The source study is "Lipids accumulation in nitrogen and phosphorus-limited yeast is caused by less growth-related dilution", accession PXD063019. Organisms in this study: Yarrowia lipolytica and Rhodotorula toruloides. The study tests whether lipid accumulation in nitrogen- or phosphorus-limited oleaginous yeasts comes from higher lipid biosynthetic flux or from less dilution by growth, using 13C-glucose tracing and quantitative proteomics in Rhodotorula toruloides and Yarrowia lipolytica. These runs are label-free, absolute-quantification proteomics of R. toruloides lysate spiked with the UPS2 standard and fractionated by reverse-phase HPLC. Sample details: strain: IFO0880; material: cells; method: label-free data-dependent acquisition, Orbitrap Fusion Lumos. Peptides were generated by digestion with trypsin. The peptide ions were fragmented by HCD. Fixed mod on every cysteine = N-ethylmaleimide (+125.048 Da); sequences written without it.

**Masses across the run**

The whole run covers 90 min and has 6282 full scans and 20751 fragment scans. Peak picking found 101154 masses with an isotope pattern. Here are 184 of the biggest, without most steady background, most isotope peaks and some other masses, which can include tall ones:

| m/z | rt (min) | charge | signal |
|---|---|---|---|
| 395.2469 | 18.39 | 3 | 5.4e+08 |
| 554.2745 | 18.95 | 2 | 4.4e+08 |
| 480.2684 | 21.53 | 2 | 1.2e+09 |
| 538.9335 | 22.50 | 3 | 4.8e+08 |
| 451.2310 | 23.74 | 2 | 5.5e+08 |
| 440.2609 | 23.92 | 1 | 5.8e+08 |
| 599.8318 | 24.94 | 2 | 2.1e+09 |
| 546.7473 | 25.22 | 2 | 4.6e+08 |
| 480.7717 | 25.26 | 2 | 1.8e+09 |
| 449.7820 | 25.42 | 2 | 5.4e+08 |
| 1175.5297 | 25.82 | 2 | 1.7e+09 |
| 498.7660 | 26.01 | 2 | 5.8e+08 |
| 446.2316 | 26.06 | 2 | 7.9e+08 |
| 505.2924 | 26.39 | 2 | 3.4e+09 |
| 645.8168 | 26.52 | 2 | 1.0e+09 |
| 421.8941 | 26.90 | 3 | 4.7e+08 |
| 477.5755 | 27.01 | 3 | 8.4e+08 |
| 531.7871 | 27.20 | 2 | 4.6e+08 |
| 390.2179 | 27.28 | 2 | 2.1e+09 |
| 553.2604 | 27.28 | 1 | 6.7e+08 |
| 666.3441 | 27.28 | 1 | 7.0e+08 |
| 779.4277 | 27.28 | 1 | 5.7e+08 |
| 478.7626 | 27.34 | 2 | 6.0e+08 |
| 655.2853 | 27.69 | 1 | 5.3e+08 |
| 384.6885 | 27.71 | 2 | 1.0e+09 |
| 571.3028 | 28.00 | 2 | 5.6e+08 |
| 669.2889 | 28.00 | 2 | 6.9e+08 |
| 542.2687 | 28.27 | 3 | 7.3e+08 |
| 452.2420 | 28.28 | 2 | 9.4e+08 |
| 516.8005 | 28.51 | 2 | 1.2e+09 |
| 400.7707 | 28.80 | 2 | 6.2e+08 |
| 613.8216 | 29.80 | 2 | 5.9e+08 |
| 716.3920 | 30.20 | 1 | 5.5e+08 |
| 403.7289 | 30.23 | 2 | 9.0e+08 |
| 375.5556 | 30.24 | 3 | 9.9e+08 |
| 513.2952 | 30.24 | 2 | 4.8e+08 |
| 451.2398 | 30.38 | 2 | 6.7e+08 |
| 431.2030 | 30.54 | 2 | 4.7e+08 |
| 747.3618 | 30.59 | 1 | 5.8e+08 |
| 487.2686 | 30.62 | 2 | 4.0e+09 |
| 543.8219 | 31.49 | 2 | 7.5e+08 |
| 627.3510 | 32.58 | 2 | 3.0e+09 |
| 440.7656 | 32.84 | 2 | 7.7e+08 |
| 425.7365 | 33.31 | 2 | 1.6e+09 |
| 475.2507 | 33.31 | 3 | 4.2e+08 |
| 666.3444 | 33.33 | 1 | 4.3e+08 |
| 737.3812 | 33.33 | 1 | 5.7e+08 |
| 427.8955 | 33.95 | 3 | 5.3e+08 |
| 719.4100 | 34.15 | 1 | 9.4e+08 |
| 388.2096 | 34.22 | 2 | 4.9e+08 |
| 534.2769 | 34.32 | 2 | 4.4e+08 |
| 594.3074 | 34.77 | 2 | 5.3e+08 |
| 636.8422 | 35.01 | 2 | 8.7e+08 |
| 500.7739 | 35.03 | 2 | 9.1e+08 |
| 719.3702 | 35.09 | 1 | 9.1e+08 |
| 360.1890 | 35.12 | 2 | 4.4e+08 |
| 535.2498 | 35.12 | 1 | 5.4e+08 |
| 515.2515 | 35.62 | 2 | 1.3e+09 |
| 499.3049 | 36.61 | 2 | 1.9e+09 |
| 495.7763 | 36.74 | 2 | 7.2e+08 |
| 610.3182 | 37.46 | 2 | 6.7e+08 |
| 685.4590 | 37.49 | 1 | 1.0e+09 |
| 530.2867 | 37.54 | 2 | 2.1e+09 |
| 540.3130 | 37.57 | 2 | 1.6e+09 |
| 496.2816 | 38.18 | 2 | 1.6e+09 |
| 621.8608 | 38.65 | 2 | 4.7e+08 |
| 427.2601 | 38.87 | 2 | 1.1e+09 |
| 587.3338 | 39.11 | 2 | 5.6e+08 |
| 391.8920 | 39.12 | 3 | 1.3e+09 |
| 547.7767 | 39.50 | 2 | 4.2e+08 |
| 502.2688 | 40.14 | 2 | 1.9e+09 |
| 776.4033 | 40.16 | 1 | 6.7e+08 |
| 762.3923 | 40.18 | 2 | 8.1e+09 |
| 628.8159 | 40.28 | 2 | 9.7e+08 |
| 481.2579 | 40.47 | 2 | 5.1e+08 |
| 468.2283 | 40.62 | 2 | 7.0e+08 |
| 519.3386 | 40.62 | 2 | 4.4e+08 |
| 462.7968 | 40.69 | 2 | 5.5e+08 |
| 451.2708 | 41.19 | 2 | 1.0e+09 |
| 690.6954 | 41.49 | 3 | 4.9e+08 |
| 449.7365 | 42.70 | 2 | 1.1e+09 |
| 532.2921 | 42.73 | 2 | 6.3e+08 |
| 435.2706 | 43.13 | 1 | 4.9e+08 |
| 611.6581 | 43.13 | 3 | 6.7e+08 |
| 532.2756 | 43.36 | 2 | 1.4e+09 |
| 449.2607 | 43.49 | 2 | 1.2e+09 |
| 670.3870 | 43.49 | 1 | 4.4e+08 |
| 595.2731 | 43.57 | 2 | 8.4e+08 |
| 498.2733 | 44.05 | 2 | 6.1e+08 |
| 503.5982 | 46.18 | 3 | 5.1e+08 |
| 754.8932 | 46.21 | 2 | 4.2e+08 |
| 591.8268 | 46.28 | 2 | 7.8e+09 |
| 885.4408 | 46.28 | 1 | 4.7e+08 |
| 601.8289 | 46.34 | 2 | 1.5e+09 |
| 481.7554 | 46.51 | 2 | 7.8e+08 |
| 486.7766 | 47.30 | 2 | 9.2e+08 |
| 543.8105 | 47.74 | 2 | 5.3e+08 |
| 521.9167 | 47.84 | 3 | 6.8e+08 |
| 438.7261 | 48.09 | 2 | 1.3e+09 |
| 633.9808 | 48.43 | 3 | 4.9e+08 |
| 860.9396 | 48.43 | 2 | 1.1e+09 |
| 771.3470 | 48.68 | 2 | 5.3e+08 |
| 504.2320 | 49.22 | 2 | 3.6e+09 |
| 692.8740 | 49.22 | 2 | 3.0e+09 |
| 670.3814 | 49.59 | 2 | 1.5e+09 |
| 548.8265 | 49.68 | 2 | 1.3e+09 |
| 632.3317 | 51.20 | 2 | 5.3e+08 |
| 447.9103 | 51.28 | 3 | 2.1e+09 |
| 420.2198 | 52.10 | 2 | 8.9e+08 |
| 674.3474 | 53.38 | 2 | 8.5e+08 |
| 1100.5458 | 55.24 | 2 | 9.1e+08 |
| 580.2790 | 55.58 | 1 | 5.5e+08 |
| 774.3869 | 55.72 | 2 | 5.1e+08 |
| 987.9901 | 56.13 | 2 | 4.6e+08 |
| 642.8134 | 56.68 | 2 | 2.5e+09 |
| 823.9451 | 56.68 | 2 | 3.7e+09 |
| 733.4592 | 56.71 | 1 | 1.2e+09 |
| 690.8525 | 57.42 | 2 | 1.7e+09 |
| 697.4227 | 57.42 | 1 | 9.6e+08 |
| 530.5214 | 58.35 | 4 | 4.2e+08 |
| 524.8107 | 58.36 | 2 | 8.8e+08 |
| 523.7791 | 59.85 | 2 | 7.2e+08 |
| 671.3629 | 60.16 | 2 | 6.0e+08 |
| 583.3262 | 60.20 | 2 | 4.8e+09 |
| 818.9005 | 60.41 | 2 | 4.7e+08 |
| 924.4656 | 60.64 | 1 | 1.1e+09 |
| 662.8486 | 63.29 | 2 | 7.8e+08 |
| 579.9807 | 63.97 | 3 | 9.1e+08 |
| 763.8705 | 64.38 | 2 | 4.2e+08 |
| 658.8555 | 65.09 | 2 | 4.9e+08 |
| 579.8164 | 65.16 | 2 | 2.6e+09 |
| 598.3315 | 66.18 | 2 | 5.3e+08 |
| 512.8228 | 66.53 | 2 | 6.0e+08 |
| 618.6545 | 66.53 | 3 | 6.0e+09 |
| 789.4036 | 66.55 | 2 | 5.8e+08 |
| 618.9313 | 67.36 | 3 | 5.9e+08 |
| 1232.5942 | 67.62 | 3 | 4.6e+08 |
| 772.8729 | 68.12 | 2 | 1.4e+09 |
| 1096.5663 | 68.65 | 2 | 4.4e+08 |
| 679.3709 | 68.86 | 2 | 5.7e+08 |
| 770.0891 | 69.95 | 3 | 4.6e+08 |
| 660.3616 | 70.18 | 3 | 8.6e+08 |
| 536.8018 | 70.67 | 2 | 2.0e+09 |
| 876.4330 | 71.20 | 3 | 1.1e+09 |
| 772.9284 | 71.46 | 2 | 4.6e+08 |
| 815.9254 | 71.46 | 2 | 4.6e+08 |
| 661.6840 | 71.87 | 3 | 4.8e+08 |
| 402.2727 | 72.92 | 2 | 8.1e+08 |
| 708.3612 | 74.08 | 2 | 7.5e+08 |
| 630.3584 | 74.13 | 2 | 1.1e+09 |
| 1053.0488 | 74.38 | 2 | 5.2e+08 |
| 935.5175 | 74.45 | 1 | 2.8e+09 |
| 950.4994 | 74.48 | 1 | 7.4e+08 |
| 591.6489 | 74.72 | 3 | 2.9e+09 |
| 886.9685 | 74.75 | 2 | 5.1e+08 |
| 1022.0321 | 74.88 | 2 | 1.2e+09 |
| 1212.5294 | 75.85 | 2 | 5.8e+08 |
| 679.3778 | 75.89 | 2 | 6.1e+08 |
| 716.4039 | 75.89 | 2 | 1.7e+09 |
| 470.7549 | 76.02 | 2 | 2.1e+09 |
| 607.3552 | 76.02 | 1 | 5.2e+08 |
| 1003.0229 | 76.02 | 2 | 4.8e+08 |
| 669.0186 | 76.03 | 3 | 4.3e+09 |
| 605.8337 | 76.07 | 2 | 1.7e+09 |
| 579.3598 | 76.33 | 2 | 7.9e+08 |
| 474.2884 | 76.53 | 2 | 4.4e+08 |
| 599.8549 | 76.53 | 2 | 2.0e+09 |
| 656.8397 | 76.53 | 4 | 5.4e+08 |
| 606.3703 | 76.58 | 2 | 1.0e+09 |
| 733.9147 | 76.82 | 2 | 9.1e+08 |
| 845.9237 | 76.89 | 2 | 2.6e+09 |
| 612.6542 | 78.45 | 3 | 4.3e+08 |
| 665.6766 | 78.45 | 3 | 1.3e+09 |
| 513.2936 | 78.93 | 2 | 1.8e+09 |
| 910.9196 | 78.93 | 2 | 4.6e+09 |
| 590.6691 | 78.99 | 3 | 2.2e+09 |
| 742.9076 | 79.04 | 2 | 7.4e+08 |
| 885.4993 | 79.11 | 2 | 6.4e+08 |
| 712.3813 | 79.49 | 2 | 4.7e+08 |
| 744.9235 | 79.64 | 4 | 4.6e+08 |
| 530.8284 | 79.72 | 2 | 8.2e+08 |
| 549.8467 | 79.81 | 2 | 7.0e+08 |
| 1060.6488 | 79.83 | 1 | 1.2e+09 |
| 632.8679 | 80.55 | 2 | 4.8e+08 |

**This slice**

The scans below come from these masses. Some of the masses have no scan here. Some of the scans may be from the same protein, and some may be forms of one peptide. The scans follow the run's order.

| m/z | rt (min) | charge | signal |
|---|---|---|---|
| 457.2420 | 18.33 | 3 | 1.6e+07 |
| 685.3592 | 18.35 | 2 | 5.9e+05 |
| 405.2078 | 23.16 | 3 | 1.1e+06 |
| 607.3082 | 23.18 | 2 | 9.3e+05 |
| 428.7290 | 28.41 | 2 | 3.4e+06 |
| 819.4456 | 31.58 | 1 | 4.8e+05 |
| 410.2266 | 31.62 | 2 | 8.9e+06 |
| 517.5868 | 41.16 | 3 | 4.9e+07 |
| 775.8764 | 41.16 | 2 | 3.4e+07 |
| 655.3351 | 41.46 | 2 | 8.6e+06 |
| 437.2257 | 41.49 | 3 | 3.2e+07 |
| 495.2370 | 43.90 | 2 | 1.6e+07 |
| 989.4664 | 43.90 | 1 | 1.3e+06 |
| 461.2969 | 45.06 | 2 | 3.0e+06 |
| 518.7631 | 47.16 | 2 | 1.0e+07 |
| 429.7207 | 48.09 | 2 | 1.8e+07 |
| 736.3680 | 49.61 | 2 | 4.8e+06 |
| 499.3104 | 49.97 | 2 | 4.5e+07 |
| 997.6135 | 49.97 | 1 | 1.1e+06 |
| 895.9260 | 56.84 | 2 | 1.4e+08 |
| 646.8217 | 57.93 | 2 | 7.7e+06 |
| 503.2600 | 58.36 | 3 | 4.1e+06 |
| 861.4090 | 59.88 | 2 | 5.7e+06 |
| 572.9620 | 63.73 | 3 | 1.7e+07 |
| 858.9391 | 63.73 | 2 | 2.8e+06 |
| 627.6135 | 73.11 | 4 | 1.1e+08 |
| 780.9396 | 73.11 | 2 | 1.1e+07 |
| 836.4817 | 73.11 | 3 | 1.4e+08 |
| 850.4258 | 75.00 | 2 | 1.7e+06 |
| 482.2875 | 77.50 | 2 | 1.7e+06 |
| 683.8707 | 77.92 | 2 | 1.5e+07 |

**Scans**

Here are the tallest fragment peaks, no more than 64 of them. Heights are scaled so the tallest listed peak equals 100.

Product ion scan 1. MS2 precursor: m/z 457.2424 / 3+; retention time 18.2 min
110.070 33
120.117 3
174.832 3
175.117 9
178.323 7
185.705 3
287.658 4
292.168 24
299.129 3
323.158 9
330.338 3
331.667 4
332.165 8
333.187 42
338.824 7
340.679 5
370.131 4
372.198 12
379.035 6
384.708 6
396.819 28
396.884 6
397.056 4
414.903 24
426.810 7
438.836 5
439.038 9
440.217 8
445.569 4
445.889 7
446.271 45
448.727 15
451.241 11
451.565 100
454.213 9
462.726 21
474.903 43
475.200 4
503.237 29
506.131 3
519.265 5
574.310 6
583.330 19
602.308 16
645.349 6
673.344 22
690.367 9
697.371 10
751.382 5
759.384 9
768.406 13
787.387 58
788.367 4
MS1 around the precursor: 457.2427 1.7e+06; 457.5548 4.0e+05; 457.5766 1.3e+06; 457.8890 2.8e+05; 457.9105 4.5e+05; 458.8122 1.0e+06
Interpreted peaks: imm. H = 110.070, y1 = 175.117, y5(2+) = 292.168, y3 = 333.187, y6-17(2+) = 340.679, b3 = 372.198, y7(2+) = 384.708, y4 = 446.271, prec-18(3+) = 451.241, prec-17(3+) = 451.565, b8-17(2+) = 454.213, b8(2+) = 462.726, b4 = 503.237, b9(2+) = 519.265, a5 = 574.310, y5 = 583.330, b5 = 602.308, a6 = 645.349, b6 = 673.344, y6 = 697.371, y7-17 = 751.382, y7 = 768.406, b7 = 787.387
Ranked matches:
  RSQMVANHLASR, 0.99
Source protein: 3-hydroxyisobutyryl-CoA hydrolase (FGENESH: predicted gene_7.106, A0A0K3CH59)

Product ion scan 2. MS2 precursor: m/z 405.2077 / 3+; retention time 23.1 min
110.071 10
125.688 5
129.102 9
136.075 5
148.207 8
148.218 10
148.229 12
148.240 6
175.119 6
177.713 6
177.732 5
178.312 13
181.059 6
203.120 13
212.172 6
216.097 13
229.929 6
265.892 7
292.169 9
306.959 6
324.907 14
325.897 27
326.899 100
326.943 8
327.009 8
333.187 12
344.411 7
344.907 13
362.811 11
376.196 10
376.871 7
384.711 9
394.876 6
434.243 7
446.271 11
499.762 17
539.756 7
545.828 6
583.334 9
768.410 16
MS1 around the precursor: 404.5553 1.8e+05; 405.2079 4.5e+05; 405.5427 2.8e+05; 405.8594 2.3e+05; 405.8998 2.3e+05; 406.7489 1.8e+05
Compared with scan 1, this peptide measures about 156.10 Da lighter. The peaks in common include scan 1's y1, y3, y4, y5, y5(2+), y7 and y7(2+). Shifted by that mass: scan 1's b3 to 216.097 (b2 here).
Interpreted peaks: imm. H = 110.071, y1 = 175.119, b2 = 216.097, y5(2+) = 292.169, y3 = 333.187, y7-17(2+) = 376.196, y7(2+) = 384.711, y8(2+) = 434.243, y4 = 446.271, y9(2+) = 499.762, y5 = 583.334, y7 = 768.410
Ranked matches:
  SQMVANHLASR, 0.99
Source protein: 3-hydroxyisobutyryl-CoA hydrolase (FGENESH: predicted gene_7.106, A0A0K3CH59)

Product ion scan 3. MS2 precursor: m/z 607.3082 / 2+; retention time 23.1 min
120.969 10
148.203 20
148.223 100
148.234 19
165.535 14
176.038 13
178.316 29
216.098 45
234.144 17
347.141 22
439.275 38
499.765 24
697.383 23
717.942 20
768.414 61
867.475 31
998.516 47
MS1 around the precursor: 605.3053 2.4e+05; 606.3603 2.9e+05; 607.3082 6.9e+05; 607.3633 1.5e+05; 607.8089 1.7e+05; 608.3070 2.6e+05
The same neutral mass as scan 2, at another charge and at about the same time. The peaks in common include that scan's b2, y7 and y9(2+).
Interpreted peaks: b2 = 216.098, b3 = 347.141, y9(2+) = 499.765, y6 = 697.383, y7 = 768.414, y8 = 867.475, y9 = 998.516
Ranked matches:
  SQMVANHLASR, 0.90
Source protein: 3-hydroxyisobutyryl-CoA hydrolase (FGENESH: predicted gene_7.106, A0A0K3CH59)

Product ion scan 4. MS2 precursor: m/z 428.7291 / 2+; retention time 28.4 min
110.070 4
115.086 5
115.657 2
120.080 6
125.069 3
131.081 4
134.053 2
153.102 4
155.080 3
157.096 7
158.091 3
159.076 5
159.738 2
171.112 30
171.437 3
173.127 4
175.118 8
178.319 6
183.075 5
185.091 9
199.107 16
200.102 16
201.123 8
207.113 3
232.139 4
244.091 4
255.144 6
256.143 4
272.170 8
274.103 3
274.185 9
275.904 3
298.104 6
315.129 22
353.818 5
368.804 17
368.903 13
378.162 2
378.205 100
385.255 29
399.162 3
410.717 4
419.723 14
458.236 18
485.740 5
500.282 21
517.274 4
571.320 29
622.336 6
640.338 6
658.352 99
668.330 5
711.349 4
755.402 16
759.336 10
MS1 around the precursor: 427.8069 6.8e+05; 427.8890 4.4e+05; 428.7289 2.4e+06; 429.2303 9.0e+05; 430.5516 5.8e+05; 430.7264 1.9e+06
Interpreted peaks: int SA-28 = 131.081, int PS-28 = 157.096, y1-17 = 158.091, int SA = 159.076, a2 = 171.112, y1 = 175.118, int PS = 185.091, b2 = 199.107, y2-17 = 255.144, y2 = 272.170, int SAD = 274.103, y7(2+) = 378.205, y3 = 385.255, prec-18(2+) = 419.723, y4 = 500.282, y5 = 571.320, y6-18 = 640.338, y6 = 658.352, y7 = 755.402
Ranked matches:
  TPSADLPR, 0.99
Source protein: FGENESH: predicted gene_1.738 protein (FGENESH: predicted gene_1.738, A0A0K3C8E4)

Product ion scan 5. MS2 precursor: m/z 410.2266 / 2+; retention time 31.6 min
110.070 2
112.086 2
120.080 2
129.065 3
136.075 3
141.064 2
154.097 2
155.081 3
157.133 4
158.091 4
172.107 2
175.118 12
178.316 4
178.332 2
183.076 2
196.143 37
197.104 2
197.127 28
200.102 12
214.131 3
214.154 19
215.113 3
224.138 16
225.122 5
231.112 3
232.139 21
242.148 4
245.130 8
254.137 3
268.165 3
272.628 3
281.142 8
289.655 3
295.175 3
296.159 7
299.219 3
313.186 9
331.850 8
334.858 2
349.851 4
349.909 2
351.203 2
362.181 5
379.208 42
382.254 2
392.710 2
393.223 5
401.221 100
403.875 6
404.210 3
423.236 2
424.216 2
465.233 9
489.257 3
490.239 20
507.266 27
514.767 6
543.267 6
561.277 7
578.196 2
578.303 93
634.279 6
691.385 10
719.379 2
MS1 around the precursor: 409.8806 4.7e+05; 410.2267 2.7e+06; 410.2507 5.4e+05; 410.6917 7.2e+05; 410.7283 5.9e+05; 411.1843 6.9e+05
Interpreted peaks: imm. R-17 = 112.086, imm. F = 120.080, y1-17 = 158.091, int AQ-28 = 172.107, y1 = 175.118, int AQ = 200.102, y2-18 = 214.131, a2 = 214.154, y2-17 = 215.113, b2-18 = 224.138, b2-17 = 225.122, y2 = 232.139, b2 = 242.148, y4(2+) = 254.137, y5-17(2+) = 281.142, y5(2+) = 289.655, b3-18 = 295.175, b3-17 = 296.159, b3 = 313.186, y3-17 = 362.181, y3 = 379.208, prec-18(2+) = 401.221, b4-18 = 423.236, b4-17 = 424.216, y4-18 = 489.257, y4-17 = 490.239, y4 = 507.266, y5-17 = 561.277, y5 = 578.303, y6 = 691.385
Ranked matches:
  QLAQFGR, 0.99
Source protein: BY PROTMAP: gi|472581523|gb|EMS19257.1| glycosyltransferase family 31 protein [Rhodosporidium toruloides NP11] gi|647397024|emb|CDR39791.1| RHTO0S04e09538g1_1 [Rhodosporidium toruloides] (FGENESH: predicted gene_1.388, A0A0K3C773)

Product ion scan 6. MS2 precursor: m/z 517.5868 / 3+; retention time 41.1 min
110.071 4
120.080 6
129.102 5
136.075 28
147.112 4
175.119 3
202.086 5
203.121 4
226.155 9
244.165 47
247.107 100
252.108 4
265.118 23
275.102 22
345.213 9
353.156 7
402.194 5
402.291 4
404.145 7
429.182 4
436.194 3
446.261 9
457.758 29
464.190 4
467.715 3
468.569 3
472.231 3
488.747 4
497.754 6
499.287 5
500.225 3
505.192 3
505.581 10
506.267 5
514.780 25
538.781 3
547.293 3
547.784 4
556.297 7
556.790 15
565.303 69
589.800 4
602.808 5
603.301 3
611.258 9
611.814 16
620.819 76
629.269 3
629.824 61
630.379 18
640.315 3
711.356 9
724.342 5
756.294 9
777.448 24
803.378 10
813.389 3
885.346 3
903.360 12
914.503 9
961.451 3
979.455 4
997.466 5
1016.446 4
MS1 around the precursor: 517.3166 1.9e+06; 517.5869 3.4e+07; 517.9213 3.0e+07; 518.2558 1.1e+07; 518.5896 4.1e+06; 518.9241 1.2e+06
Interpreted peaks: imm. H = 110.071, imm. F = 120.080, y1-18 = 129.102, imm. Y = 136.075, y1 = 147.112, y2-18 = 226.155, y2 = 244.165, int NH = 252.108, a2 = 265.118, b2-18 = 275.102, y3 = 345.213, int TNH = 353.156, b3-18 = 404.145, y4 = 446.261, y8(2+) = 457.758, y5-18 = 499.287, int TNHF = 500.225, b4-18 = 505.192, y9-17(2+) = 506.267, y9(2+) = 514.780, y10-18(2+) = 556.297, y10-17(2+) = 556.790, y10(2+) = 565.303, y11-18(2+) = 620.819, y11(2+) = 629.824, y6 = 630.379, y12(2+) = 711.356, b6-18 = 756.294, y7 = 777.448, b7-18 = 903.360, y8 = 914.503, b8-18 = 1016.446
Ranked matches:
  EYETNHFLATTPK, 0.99
Source protein: 3-hydroxyisobutyryl-CoA hydrolase (FGENESH: predicted gene_7.106, A0A0K3CH59)

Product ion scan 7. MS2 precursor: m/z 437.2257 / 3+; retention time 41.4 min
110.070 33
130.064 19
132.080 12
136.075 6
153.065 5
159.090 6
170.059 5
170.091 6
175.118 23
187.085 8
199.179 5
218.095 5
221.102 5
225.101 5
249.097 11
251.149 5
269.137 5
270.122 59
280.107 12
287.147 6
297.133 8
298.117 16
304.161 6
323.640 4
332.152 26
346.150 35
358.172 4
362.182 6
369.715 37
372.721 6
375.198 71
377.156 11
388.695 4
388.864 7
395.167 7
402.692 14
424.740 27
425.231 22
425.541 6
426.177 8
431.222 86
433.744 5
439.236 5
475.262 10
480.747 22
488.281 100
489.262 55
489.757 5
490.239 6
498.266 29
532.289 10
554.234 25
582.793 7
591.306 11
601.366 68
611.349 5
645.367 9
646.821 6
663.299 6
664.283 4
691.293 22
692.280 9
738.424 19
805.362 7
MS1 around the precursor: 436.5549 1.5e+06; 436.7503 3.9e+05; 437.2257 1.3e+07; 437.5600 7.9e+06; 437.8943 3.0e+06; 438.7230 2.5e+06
Interpreted peaks: imm. H = 110.070, imm. W = 159.090, y1 = 175.118, int HL = 251.149, a2 = 287.147, b2-18 = 297.133, b2-17 = 298.117, y2 = 304.161, b5-18(2+) = 346.150, y3-17 = 358.172, y6(2+) = 369.715, y3 = 375.198, int EQH-18 = 377.156, int EQH = 395.167, b6-18(2+) = 402.692, y7-18(2+) = 424.740, y7-17(2+) = 425.231, b3-18 = 426.177, prec-18(3+) = 431.222, y7(2+) = 433.744, y4 = 488.281, y8-18(2+) = 489.262, y8-17(2+) = 489.757, y8(2+) = 498.266, b4-18 = 554.234, y9-17(2+) = 582.793, y9(2+) = 591.306, y5 = 601.366, b5-18 = 691.293, b5-17 = 692.280, y6 = 738.424, b6-17 = 805.362
Ranked matches:
  QWEQHLIAER, 0.99
Source protein: RHTO0S24e01178g1_1 (RHTO0S_24e01178g, A0A061BML1)

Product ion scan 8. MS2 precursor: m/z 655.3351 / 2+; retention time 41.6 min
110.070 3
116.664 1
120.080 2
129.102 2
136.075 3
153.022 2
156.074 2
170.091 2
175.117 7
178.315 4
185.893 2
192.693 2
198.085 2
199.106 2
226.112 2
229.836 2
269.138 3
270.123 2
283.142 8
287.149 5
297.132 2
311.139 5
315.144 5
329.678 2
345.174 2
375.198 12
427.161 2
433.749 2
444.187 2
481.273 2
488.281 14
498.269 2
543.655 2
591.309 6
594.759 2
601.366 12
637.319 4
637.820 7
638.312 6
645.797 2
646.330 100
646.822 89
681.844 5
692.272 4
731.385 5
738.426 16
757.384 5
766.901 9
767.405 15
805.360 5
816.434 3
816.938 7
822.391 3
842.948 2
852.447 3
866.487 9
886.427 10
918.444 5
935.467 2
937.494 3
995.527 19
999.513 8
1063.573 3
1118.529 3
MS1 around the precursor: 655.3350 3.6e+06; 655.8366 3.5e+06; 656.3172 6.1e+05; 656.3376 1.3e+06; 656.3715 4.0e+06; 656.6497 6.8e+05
Same neutral mass as scan 7, at another charge and at about the same time. The peaks in common include that scan's y1, y3, y4, y5, y6, y7(2+), y8(2+) and y9(2+).
Interpreted peaks: imm. H = 110.070, y1 = 175.117, a2 = 287.149, b2-18 = 297.132, b2 = 315.144, y3 = 375.198, b3-17 = 427.161, y7(2+) = 433.749, b3 = 444.187, y4 = 488.281, y8(2+) = 498.269, y9(2+) = 591.309, y5 = 601.366, prec-18(2+) = 646.330, prec-17(2+) = 646.822, b5-17 = 692.272, y6 = 738.426, b6-17 = 805.360, b6 = 822.391, y7 = 866.487, b7-17 = 918.444, b7 = 935.467, y8 = 995.527, b9-17 = 1118.529
Ranked matches:
  QWEQHLIAER, 0.99
Source protein: RHTO0S24e01178g1_1 (RHTO0S_24e01178g, A0A061BML1)

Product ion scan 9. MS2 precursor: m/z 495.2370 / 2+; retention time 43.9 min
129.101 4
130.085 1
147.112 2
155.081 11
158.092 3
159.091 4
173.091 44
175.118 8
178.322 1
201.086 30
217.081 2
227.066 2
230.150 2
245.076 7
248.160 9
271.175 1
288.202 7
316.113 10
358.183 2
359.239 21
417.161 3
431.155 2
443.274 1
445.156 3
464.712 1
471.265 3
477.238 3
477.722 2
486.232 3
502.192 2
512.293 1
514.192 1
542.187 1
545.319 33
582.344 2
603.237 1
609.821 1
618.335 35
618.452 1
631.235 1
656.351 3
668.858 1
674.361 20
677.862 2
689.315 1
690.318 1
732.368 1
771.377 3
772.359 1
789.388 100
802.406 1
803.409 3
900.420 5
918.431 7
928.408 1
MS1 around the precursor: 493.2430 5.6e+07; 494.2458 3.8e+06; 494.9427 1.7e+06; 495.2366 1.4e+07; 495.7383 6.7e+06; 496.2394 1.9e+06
Interpreted peaks: y1-17 = 158.092, imm. W = 159.091, a2 = 173.091, y1 = 175.118, b2 = 201.086, int ED-28 = 217.081, int ED-18 = 227.066, int ED = 245.076, y2-17 = 271.175, y2 = 288.202, b3 = 316.113, y3 = 359.239, a4 = 417.161, int DEW = 431.155, b4 = 445.156, prec-18(2+) = 486.232, int DEWA = 502.192, y4 = 545.319, a5 = 603.237, b5 = 631.235, y5-18 = 656.351, y5 = 674.361, y6-18 = 771.377, y6-17 = 772.359, y6 = 789.388, y7-18 = 900.420, y7 = 918.431
Ranked matches:
  AEDEWALR, 0.99
Source protein: Pyridoxal phosphate-dependent transferase (AAT19DRAFT_10104, A0A2S9ZZQ5)

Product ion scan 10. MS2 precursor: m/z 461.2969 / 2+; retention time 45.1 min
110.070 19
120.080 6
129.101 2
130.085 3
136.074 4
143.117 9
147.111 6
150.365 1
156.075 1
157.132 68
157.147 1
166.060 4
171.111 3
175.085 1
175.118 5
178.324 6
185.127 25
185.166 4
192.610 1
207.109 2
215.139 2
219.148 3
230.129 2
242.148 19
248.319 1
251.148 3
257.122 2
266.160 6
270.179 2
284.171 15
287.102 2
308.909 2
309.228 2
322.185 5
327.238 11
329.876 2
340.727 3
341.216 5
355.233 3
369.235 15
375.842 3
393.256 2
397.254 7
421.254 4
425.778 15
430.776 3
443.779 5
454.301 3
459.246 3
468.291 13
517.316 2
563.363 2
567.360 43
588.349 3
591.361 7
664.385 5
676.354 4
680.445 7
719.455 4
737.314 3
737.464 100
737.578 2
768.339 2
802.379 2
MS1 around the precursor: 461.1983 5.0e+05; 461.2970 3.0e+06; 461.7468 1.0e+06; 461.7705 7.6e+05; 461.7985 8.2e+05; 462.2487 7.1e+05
Interpreted peaks: imm. H = 110.070, y1-18 = 129.101, y1-17 = 130.085, int LG-28 = 143.117, y1 = 147.111, a2 = 157.132, int LG = 171.111, b2 = 185.127, b3 = 242.148, int LH = 251.148, y2-18 = 266.160, int GIV = 270.179, y2 = 284.171, int ALH = 322.185, a4 = 327.238, y6(2+) = 340.727, int GIVA = 341.216, b4 = 355.233, y7(2+) = 369.235, y3 = 397.254, int VALH = 421.254, y8(2+) = 425.778, b5 = 454.301, y4 = 468.291, y5 = 567.360, y6 = 680.445, y7 = 737.464
Ranked matches:
  ALGIVALHK, 0.99
Source protein: Superkiller protein 3 (AAT19DRAFT_10385, A0A2T0A0J2)

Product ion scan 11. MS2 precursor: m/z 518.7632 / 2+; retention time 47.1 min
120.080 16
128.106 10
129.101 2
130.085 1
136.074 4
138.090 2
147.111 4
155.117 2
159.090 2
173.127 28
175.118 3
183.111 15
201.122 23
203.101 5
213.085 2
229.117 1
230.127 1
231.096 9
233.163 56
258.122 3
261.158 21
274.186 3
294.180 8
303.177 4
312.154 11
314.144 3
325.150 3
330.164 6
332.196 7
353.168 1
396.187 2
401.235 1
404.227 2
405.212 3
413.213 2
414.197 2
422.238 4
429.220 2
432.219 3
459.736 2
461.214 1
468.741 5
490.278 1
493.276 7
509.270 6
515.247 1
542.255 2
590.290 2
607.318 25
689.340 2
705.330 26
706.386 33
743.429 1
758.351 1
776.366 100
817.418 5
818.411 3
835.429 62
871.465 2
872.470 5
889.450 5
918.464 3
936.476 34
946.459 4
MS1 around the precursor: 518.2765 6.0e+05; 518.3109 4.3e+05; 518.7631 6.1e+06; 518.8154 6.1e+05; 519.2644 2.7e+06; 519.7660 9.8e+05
Interpreted peaks: imm. F = 120.080, imm. W = 159.090, y1 = 175.118, a2 = 233.163, b2 = 261.158, y2 = 303.177, b3 = 332.196, y5(2+) = 353.168, y3 = 432.219, y5 = 705.330, y6-18 = 758.351, y6 = 776.366, y7 = 889.450
Ranked matches:
  FIAWSEQR, 0.98
Source protein: Voltage gated chloride channel domain-containing protein (AAT19DRAFT_13261, A0A2T0AE05)

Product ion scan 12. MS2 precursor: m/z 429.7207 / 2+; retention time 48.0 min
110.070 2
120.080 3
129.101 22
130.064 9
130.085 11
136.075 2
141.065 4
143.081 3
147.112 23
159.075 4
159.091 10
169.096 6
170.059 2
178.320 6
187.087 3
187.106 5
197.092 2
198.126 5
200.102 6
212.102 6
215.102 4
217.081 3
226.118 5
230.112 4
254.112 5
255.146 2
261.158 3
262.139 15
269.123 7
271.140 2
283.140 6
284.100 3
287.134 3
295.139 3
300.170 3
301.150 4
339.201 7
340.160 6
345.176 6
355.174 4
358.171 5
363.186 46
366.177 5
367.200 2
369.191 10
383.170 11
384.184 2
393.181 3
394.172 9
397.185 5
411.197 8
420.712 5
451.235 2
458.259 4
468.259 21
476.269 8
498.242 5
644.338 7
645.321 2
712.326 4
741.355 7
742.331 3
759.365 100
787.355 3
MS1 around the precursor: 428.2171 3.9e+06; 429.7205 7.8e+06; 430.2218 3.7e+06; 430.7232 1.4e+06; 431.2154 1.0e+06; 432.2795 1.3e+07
Interpreted peaks: -
Ranked matches: unassigned

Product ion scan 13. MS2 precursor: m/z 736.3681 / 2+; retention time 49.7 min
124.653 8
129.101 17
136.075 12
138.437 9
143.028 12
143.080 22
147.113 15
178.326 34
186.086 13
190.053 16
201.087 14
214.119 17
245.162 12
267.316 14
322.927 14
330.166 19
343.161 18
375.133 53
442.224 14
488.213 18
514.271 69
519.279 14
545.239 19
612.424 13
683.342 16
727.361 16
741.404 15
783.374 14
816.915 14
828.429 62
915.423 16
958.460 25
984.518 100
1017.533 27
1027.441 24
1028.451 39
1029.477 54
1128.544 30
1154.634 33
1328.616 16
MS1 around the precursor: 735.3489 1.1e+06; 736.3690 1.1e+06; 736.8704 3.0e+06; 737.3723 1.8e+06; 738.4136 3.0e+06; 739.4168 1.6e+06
Interpreted peaks: int QG = 186.086, b1 = 190.053, b3 = 375.133, b4 = 488.213, y4 = 514.271, b5 = 545.239, prec-18(2+) = 727.361, y6 = 741.404, y7 = 828.429, b9 = 958.460, y9 = 984.518, y11 = 1154.634
Ranked matches:
  [Acetyl]-M[Oxidation]QGIGVSNLPNQR, 0.99
Source protein: RHTO0S24e01178g1_1 (RHTO0S_24e01178g, A0A061BML1)

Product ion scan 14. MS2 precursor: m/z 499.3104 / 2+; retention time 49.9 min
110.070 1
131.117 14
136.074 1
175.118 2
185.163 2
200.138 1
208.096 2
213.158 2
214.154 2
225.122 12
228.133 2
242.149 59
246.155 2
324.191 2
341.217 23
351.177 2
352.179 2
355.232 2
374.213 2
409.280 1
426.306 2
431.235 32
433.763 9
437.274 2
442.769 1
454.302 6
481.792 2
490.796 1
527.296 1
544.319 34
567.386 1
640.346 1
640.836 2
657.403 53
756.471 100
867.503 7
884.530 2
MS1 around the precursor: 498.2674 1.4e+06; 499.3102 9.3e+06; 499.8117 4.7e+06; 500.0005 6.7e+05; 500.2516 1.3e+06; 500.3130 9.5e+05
Interpreted peaks: y1 = 175.118, int VL-28 = 185.163, int QV-28 = 200.138, int VL = 213.158, a2 = 214.154, b2-17 = 225.122, int QV = 228.133, b2 = 242.149, y2 = 246.155, b3-17 = 324.191, b3 = 341.217, y3 = 374.213, a4 = 426.306, y4 = 431.235, b4-17 = 437.274, y8(2+) = 442.769, b4 = 454.302, prec-17(2+) = 490.796, y5-17 = 527.296, y5 = 544.319, b5 = 567.386, y6 = 657.403, y7 = 756.471, y8-17 = 867.503, y8 = 884.530
Ranked matches:
  LQVLIGQAR, 0.99
Source protein: Pyridoxal phosphate-dependent transferase (AAT19DRAFT_10104, A0A2S9ZZQ5)

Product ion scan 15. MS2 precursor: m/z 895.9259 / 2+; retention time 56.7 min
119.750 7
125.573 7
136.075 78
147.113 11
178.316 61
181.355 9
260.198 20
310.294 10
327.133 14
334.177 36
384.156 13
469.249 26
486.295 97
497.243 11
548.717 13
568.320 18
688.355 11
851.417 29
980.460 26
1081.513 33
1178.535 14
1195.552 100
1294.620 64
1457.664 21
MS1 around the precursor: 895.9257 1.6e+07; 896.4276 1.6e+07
Interpreted peaks: imm. Y = 136.075, y1 = 147.113, y2 = 260.198, int YY = 327.133, b3 = 334.177, int GYY = 384.156, a4 = 469.249, y4 = 486.295, b4 = 497.243, y6 = 688.355, y7 = 851.417, y8 = 980.460, y9 = 1081.513, y10-17 = 1178.535, y10 = 1195.552, y11 = 1294.620
Ranked matches:
  IGYYVNTEYSDPELK, 0.99
Source protein: Anti-silencing function protein 1 (RHTO0S_19e00474g, A0A061BKY1)

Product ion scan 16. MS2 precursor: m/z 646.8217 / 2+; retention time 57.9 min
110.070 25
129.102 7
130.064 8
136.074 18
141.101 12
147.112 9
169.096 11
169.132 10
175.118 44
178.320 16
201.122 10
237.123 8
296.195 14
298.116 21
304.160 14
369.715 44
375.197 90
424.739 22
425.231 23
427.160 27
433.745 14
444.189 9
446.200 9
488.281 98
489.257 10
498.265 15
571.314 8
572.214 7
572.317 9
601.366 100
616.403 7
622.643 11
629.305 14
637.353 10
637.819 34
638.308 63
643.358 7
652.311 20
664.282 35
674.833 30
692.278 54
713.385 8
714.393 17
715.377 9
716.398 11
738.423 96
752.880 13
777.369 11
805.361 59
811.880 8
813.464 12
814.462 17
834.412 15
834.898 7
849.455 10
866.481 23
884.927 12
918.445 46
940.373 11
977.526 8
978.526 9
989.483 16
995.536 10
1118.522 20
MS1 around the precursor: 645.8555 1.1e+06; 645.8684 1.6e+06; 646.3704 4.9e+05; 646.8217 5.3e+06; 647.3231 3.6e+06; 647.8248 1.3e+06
Compared with scan 7, this peptide measures about 17.03 Da lighter. The peaks in common include that scan's y2, y3, y4, y5, y6, y6(2+), y7(2+) and y8(2+).
Interpreted peaks: imm. H = 110.070, y1 = 175.118, b2 = 298.116, y2 = 304.160, y6(2+) = 369.715, y3 = 375.197, y7-18(2+) = 424.739, y7-17(2+) = 425.231, b3 = 427.160, y7(2+) = 433.745, int WEQ = 444.189, y4 = 488.281, y8-18(2+) = 489.257, y8(2+) = 498.265, y5 = 601.366, prec-18(2+) = 637.819, prec-17(2+) = 638.308, a5 = 664.282, b5 = 692.278, y6 = 738.423, a6 = 777.369, b6 = 805.361, y7-17 = 849.455, y7 = 866.481, b7 = 918.445, b8 = 989.483, b9 = 1118.522
Ranked matches:
  [Gln->pyro-Glu]-QWEQHLIAER, 0.99
Source protein: RHTO0S24e01178g1_1 (RHTO0S_24e01178g, A0A061BML1)

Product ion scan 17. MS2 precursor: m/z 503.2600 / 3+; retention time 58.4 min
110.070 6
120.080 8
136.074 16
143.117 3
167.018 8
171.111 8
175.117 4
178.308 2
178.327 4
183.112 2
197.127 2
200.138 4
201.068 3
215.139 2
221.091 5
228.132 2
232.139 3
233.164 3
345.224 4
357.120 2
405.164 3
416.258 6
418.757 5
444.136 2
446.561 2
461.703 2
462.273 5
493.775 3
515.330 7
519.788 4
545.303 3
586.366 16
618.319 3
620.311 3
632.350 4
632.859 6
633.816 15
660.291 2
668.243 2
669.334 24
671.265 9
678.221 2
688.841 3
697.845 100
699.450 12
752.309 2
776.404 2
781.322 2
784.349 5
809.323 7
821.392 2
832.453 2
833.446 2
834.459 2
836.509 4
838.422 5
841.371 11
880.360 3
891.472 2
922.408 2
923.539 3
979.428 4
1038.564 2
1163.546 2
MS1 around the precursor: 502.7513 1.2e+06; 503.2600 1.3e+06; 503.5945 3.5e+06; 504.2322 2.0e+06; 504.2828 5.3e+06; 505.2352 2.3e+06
Interpreted peaks: imm. H = 110.070, a2 = 143.117, b2 = 171.111, y1 = 175.117, y2 = 232.139, y3 = 345.224, int GAC = 357.120, b7(2+) = 405.164, y4 = 416.258, y8(2+) = 418.757, y12(3+) = 446.561, b8(2+) = 461.703, y9(2+) = 462.273, y5 = 515.330, y10(2+) = 519.788, y6 = 586.366, y11(2+) = 633.816, y12(2+) = 669.334, y13-18(2+) = 688.841, y13(2+) = 697.845, y7 = 699.450, a7 = 781.322, b7 = 809.323, y8 = 836.509, b8 = 922.408, y9 = 923.539, y10 = 1038.564, b11 = 1163.546
Ranked matches:
  IGACDSHLAVALGR, 0.99
Source protein: Superkiller protein 3 (AAT19DRAFT_10385, A0A2T0A0J2)

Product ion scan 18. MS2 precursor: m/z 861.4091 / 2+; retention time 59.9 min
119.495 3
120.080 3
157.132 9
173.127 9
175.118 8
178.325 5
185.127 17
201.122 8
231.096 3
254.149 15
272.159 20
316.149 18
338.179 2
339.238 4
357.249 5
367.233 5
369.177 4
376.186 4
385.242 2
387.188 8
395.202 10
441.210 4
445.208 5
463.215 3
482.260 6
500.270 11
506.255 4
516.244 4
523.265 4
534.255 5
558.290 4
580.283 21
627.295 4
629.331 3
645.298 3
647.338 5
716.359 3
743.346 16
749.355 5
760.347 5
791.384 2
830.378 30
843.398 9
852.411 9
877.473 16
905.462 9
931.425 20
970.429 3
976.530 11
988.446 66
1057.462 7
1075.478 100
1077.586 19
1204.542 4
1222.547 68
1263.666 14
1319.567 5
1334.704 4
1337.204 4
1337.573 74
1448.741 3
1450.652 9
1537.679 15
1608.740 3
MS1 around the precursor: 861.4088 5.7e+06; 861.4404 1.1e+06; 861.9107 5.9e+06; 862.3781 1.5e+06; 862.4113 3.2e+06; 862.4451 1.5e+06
Interpreted peaks: imm. F = 120.080, a2 = 157.132, int SL-28 = 173.127, y1 = 175.118, b2 = 185.127, int SL = 201.122, b3-18 = 254.149, b3 = 272.159, int SLD = 316.149, y2 = 338.179, a4 = 357.249, b4-18 = 367.233, int LDF = 376.186, b4 = 385.242, int ASLD = 387.188, y3 = 395.202, int SLDF = 463.215, b5-18 = 482.260, b5 = 500.270, y4 = 523.265, y5 = 580.283, b6-18 = 629.331, b6 = 647.338, b7-18 = 716.359, y6 = 743.346, y14-18(2+) = 760.347, b8 = 791.384, y7 = 830.378, prec-18(2+) = 852.411, y8 = 931.425, y9-18 = 970.429, y9 = 988.446, y10-18 = 1057.462, y10 = 1075.478, y11-18 = 1204.542, y11 = 1222.547, y12-18 = 1319.567, y12 = 1337.573, y13 = 1450.652, y14 = 1537.679
Ranked matches:
  LASLDFSGTSYGQGYR, 0.99
Source protein: Vacuole protein (AAT19DRAFT_11054, A0A2S9ZX23)

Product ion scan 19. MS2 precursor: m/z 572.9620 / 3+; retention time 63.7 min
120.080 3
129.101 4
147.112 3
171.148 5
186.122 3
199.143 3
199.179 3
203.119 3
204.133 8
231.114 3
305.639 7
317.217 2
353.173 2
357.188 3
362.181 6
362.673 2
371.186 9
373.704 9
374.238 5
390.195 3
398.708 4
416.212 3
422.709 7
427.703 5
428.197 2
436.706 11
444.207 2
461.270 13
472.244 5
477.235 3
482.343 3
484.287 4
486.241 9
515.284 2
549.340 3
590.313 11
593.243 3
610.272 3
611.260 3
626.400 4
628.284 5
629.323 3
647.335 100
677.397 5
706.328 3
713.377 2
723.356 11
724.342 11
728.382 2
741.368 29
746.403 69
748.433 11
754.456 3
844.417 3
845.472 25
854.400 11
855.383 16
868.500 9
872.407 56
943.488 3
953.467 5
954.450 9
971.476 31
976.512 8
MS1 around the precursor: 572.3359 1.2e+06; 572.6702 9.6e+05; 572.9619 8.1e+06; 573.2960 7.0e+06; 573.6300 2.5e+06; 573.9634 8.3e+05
Interpreted peaks: imm. F = 120.080, y1-18 = 129.101, y1 = 147.112, int VV-28 = 171.148, y2-18 = 186.122, int VV = 199.143, int MV-28 = 203.119, y2 = 204.133, int MV = 231.114, b6-18(2+) = 305.639, y3 = 317.217, b7-18(2+) = 362.181, b7-17(2+) = 362.673, b7(2+) = 371.186, y8(2+) = 373.704, y4 = 374.238, b8-18(2+) = 427.703, b8-17(2+) = 428.197, b8(2+) = 436.706, y5 = 461.270, b9-18(2+) = 477.235, b9(2+) = 486.241, y6 = 590.313, b6-18 = 610.272, b6-17 = 611.260, b6 = 628.284, y7-18 = 629.323, y7 = 647.335, b7-18 = 723.356, b7-17 = 724.342, b7 = 741.368, y8 = 746.403, a8 = 844.417, y9 = 845.472, b8-18 = 854.400, b8-17 = 855.383, b8 = 872.407, b9-18 = 953.467, b9-17 = 954.450, b9 = 971.476, y10 = 976.512
Ranked matches:
  QGGHFTLMVVGESGLGK, 0.99
Source protein: RHTO0S24e01178g1_1 (RHTO0S_24e01178g, A0A061BML1)
Apparently also in the isolation window: RVLISGAGNVAQFAALK/3 at m/z 572.34, with b4 = 482.343, y5 = 549.340, b6 = 626.400, y6 = 677.397, y7 = 748.433, b8 = 754.456, b9 = 868.500

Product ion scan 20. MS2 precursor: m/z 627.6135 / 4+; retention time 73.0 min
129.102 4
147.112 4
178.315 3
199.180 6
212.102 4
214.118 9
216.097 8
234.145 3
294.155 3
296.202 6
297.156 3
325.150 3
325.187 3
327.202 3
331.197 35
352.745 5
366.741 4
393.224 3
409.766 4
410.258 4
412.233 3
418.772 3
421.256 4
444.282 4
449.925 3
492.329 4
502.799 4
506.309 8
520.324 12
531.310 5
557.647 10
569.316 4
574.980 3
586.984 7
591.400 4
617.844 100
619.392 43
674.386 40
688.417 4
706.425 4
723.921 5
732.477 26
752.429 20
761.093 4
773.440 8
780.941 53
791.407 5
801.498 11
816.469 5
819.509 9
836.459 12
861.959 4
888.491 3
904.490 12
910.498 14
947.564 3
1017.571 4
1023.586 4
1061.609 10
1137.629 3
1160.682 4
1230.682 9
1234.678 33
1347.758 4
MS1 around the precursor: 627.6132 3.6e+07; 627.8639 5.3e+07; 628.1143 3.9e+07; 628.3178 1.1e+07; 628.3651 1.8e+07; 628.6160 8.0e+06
Interpreted peaks: y1-18 = 129.102, y1 = 147.112, a2 = 199.180, int PN = 212.102, int GGV = 214.118, int SQ = 216.097, y2 = 234.145, int GHV = 294.155, int LPN = 325.187, int GGVL = 327.202, y3 = 331.197, b7(2+) = 366.741, int GHVV = 393.224, b8(2+) = 410.258, y11(3+) = 412.233, b4 = 421.256, y4 = 444.282, y12(3+) = 449.925, a5 = 492.329, b10(2+) = 502.799, b5 = 520.324, b11(2+) = 531.310, y10(2+) = 569.316, a6 = 591.400, y11(2+) = 617.844, b6 = 619.392, y12(2+) = 674.386, y13(2+) = 723.921, b7 = 732.477, y14(2+) = 752.429, y22(3+) = 761.093, y7 = 773.440, y15(2+) = 780.941, b8-18 = 801.498, b8 = 819.509, y16-17(2+) = 836.459, y17(2+) = 888.491, y8 = 910.498, b9 = 947.564, y9 = 1023.586, b11 = 1061.609, y10 = 1137.629, b12 = 1160.682, y11 = 1234.678, y12 = 1347.758
Ranked matches:
  LLGHVVISQGGVLPNIHSELLPSK, 0.99
Source protein: Histone H2A (RHTO0S_13e00122g, A0A061B9S1)

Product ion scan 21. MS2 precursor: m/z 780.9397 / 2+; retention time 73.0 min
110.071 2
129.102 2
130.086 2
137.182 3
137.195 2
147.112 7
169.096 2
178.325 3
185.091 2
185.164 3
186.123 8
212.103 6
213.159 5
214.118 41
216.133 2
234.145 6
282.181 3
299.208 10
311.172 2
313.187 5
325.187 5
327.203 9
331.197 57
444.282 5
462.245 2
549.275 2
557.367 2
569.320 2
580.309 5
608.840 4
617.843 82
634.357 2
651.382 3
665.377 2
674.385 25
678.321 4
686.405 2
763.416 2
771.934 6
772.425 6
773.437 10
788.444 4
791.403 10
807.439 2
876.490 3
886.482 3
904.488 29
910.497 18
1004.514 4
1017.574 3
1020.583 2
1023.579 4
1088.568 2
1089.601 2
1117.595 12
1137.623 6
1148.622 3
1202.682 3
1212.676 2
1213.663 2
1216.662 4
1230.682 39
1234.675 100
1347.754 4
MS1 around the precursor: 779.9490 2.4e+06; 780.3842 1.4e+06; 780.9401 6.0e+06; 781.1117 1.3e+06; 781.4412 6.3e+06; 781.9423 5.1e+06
Relative to scan 20, this peptide measures about 946.56 Da lighter. The two peak together, so the shorter may have broken off the longer in the ion source. Shared peaks include scan 20's y8, y9, y10, y10(2+), y11, y11(2+), y12 and y12(2+). Moved by the same mass: that scan's b12 to 214.118 (b3 here).
Interpreted peaks: imm. H = 110.071, y1-18 = 129.102, y1-17 = 130.086, y1 = 147.112, int PS = 185.091, int VL-28 = 185.164, a3 = 186.123, int PN = 212.103, int VL = 213.159, b3 = 214.118, y2-18 = 216.133, y2 = 234.145, a4 = 299.208, y3-18 = 313.187, int LPN = 325.187, b4 = 327.203, y3 = 331.197, y4 = 444.282, int PNIH = 462.245, int PNIHS = 549.275, y5 = 557.367, y10(2+) = 569.320, y11-18(2+) = 608.840, y11(2+) = 617.843, b7-17 = 634.357, b7 = 651.382, y12-18(2+) = 665.377, y12(2+) = 674.385, int PNIHSE = 678.321, y6 = 686.405, prec-18(2+) = 771.934, prec-17(2+) = 772.425, y7 = 773.437, b8 = 788.444, y8 = 910.497, b10 = 1004.514, y9 = 1023.579, a11 = 1089.601, b11 = 1117.595, y10 = 1137.623, a12 = 1202.682, b12-18 = 1212.676, b12-17 = 1213.663, y11-18 = 1216.662, b12 = 1230.682, y11 = 1234.675, y12 = 1347.754
Ranked matches:
  GGVLPNIHSELLPSK, 0.99
Source protein: Histone H2A (RHTO0S_13e00122g, A0A061B9S1)

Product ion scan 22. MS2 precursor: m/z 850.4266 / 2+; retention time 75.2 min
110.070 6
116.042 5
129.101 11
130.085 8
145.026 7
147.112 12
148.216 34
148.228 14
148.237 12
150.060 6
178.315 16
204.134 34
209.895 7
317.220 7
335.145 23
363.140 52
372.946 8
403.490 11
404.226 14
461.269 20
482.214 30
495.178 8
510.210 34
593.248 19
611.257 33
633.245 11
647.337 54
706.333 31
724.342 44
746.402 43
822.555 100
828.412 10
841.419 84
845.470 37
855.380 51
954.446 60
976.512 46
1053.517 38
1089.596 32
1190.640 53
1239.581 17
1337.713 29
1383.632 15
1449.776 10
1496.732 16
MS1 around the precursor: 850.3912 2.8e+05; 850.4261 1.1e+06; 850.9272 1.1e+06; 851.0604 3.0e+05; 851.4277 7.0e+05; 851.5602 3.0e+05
Relative to scan 19, this peptide measures about 17.03 Da lighter. Shared peaks include that scan's y1, y2, y3, y5, y7, y8, y9 and y10. Moved by the same mass: scan 19's b6 to 611.257, b7 to 724.342, b8 to 855.380, b9 to 954.446.
Interpreted peaks: imm. H = 110.070, y1-18 = 129.101, y1-17 = 130.085, y1 = 147.112, y2 = 204.134, y3 = 317.220, a4 = 335.145, b4 = 363.140, y5 = 461.269, a5 = 482.214, b5 = 510.210, b6-18 = 593.248, b6 = 611.257, y7 = 647.337, b7-18 = 706.333, b7 = 724.342, y8 = 746.402, prec-18(2+) = 841.419, y9 = 845.470, b8 = 855.380, b9 = 954.446, y10 = 976.512, b10 = 1053.517, y11 = 1089.596, y12 = 1190.640, b12 = 1239.581, y13 = 1337.713, b14 = 1383.632, b15 = 1496.732
Ranked matches:
  [Gln->pyro-Glu]-QGGHFTLMVVGESGLGK, 0.99
Source protein: RHTO0S24e01178g1_1 (RHTO0S_24e01178g, A0A061BML1)

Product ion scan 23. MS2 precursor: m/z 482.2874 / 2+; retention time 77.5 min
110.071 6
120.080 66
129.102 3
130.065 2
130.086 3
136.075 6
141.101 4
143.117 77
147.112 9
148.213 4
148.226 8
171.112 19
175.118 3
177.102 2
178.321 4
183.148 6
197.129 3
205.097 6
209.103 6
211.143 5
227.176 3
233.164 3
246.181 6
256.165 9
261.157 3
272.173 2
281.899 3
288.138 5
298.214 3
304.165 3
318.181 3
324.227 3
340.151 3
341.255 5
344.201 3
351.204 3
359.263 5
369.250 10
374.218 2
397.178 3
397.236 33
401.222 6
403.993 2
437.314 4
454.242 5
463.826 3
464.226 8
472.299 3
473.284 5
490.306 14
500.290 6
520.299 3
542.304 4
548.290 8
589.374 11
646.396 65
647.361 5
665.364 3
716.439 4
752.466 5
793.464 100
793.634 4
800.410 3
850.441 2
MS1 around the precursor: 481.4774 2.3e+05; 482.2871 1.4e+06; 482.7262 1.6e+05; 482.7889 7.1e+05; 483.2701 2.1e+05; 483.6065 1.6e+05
Interpreted peaks: imm. F = 120.080, y1-18 = 129.102, y1-17 = 130.086, a2 = 143.117, y1 = 147.112, b2 = 171.112, int FG-28 = 177.102, int FG = 205.097, int LF-28 = 233.164, y2 = 246.181, int LF = 261.157, int GVM = 288.138, int FGV = 304.165, b3 = 318.181, y3-18 = 341.255, int VML = 344.201, y3 = 359.263, y7(2+) = 397.236, int GVML = 401.222, prec-18(2+) = 473.284, y4 = 490.306, y5 = 589.374, y6 = 646.396, y7 = 793.464
Ranked matches:
  GLFGVMLVK, 0.99
Source protein: Riboflavin synthase (AAT19DRAFT_12495, A0A2T0AGE6)

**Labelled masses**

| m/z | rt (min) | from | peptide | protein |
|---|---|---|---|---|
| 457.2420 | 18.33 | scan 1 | RSQMVANHLASR | 3-hydroxyisobutyryl-CoA hydrolase (A0A0K3CH59) |
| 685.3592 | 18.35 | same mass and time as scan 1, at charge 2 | RSQMVANHLASR | 3-hydroxyisobutyryl-CoA hydrolase (A0A0K3CH59) |
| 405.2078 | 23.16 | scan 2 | SQMVANHLASR | 3-hydroxyisobutyryl-CoA hydrolase (A0A0K3CH59) |
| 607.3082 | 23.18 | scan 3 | SQMVANHLASR | 3-hydroxyisobutyryl-CoA hydrolase (A0A0K3CH59) |
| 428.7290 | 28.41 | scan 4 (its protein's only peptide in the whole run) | TPSADLPR | FGENESH: predicted gene_1.738 protein (A0A0K3C8E4) (rests on one peptide) |
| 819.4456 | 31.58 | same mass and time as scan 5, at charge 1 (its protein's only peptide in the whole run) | QLAQFGR | BY PROTMAP: gi|472581523|gb|EMS19257.1| glycosyltransferase family 31 protein [Rhodosporidium toruloides NP11] gi|647397024|emb|CDR39791.1| RHTO0S04e09538g1_1 [Rhodosporidium toruloides] (A0A0K3C773) (rests on one peptide) |
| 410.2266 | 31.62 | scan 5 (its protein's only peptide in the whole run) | QLAQFGR | BY PROTMAP: gi|472581523|gb|EMS19257.1| glycosyltransferase family 31 protein [Rhodosporidium toruloides NP11] gi|647397024|emb|CDR39791.1| RHTO0S04e09538g1_1 [Rhodosporidium toruloides] (A0A0K3C773) (rests on one peptide) |
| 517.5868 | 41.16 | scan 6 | EYETNHFLATTPK | 3-hydroxyisobutyryl-CoA hydrolase (A0A0K3CH59) |
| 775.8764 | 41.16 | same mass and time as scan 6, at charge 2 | EYETNHFLATTPK | 3-hydroxyisobutyryl-CoA hydrolase (A0A0K3CH59) |
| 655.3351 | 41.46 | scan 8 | QWEQHLIAER | RHTO0S24e01178g1_1 (A0A061BML1) |
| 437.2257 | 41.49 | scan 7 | QWEQHLIAER | RHTO0S24e01178g1_1 (A0A061BML1) |
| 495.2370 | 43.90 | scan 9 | AEDEWALR | Pyridoxal phosphate-dependent transferase (A0A2S9ZZQ5) |
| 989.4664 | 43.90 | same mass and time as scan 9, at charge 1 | AEDEWALR | Pyridoxal phosphate-dependent transferase (A0A2S9ZZQ5) |
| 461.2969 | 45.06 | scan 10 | ALGIVALHK | Superkiller protein 3 (A0A2T0A0J2) |
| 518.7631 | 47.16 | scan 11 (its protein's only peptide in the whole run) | FIAWSEQR | Voltage gated chloride channel domain-containing protein (A0A2T0AE05) (rests on one peptide) |
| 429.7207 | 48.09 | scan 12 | not assigned | - |
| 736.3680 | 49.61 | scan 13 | [Acetyl]-M[Oxidation]QGIGVSNLPNQR | RHTO0S24e01178g1_1 (A0A061BML1) |
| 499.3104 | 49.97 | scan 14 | LQVLIGQAR | Pyridoxal phosphate-dependent transferase (A0A2S9ZZQ5) |
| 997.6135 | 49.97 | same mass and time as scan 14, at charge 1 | LQVLIGQAR | Pyridoxal phosphate-dependent transferase (A0A2S9ZZQ5) |
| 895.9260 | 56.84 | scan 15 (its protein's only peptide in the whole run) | IGYYVNTEYSDPELK | Anti-silencing function protein 1 (A0A061BKY1) (rests on one peptide) |
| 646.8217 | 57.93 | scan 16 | [Gln->pyro-Glu]-QWEQHLIAER | RHTO0S24e01178g1_1 (A0A061BML1) |
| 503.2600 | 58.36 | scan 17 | IGACDSHLAVALGR | Superkiller protein 3 (A0A2T0A0J2) |
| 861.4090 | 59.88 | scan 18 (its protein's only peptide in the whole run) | LASLDFSGTSYGQGYR | Vacuole protein (A0A2S9ZX23) (rests on one peptide) |
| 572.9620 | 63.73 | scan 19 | QGGHFTLMVVGESGLGK | RHTO0S24e01178g1_1 (A0A061BML1) |
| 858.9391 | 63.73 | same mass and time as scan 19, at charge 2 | QGGHFTLMVVGESGLGK | RHTO0S24e01178g1_1 (A0A061BML1) |
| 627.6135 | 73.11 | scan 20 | LLGHVVISQGGVLPNIHSELLPSK | Histone H2A (A0A061B9S1) |
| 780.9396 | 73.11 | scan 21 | GGVLPNIHSELLPSK | Histone H2A (A0A061B9S1) |
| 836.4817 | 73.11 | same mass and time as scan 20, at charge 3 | LLGHVVISQGGVLPNIHSELLPSK | Histone H2A (A0A061B9S1) |
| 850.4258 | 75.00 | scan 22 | [Gln->pyro-Glu]-QGGHFTLMVVGESGLGK | RHTO0S24e01178g1_1 (A0A061BML1) |
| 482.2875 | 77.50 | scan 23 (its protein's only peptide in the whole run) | GLFGVMLVK | Riboflavin synthase (A0A2T0AGE6) (rests on one peptide) |
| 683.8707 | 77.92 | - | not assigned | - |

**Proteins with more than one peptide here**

- Scans 1, 2, 3 and 6: 3 peptides of 3-hydroxyisobutyryl-CoA hydrolase (FGENESH: predicted gene_7.106, A0A0K3CH59). These scans cover residues 26-37 and 138-150 of its 541 residues.
- Scans 7, 8, 13, 16, 19 and 22: 3 peptides of RHTO0S24e01178g1_1 (RHTO0S_24e01178g, A0A061BML1). These scans cover residues 1-13, 20-36 and 333-342 of its 385 residues.
- Scans 9 and 14: 2 peptides of Pyridoxal phosphate-dependent transferase (AAT19DRAFT_10104, A0A2S9ZZQ5). These scans cover residues 204-211 and 544-552 of its 565 residues.
- Scans 10 and 17: 2 peptides of Superkiller protein 3 (AAT19DRAFT_10385, A0A2T0A0J2). These scans cover residues 1353-1366 and 1516-1524 of its 1571 residues.
- Scans 20 and 21: 2 peptides of Histone H2A (RHTO0S_13e00122g, A0A061B9S1). These scans cover residues 101-124 of its 137 residues.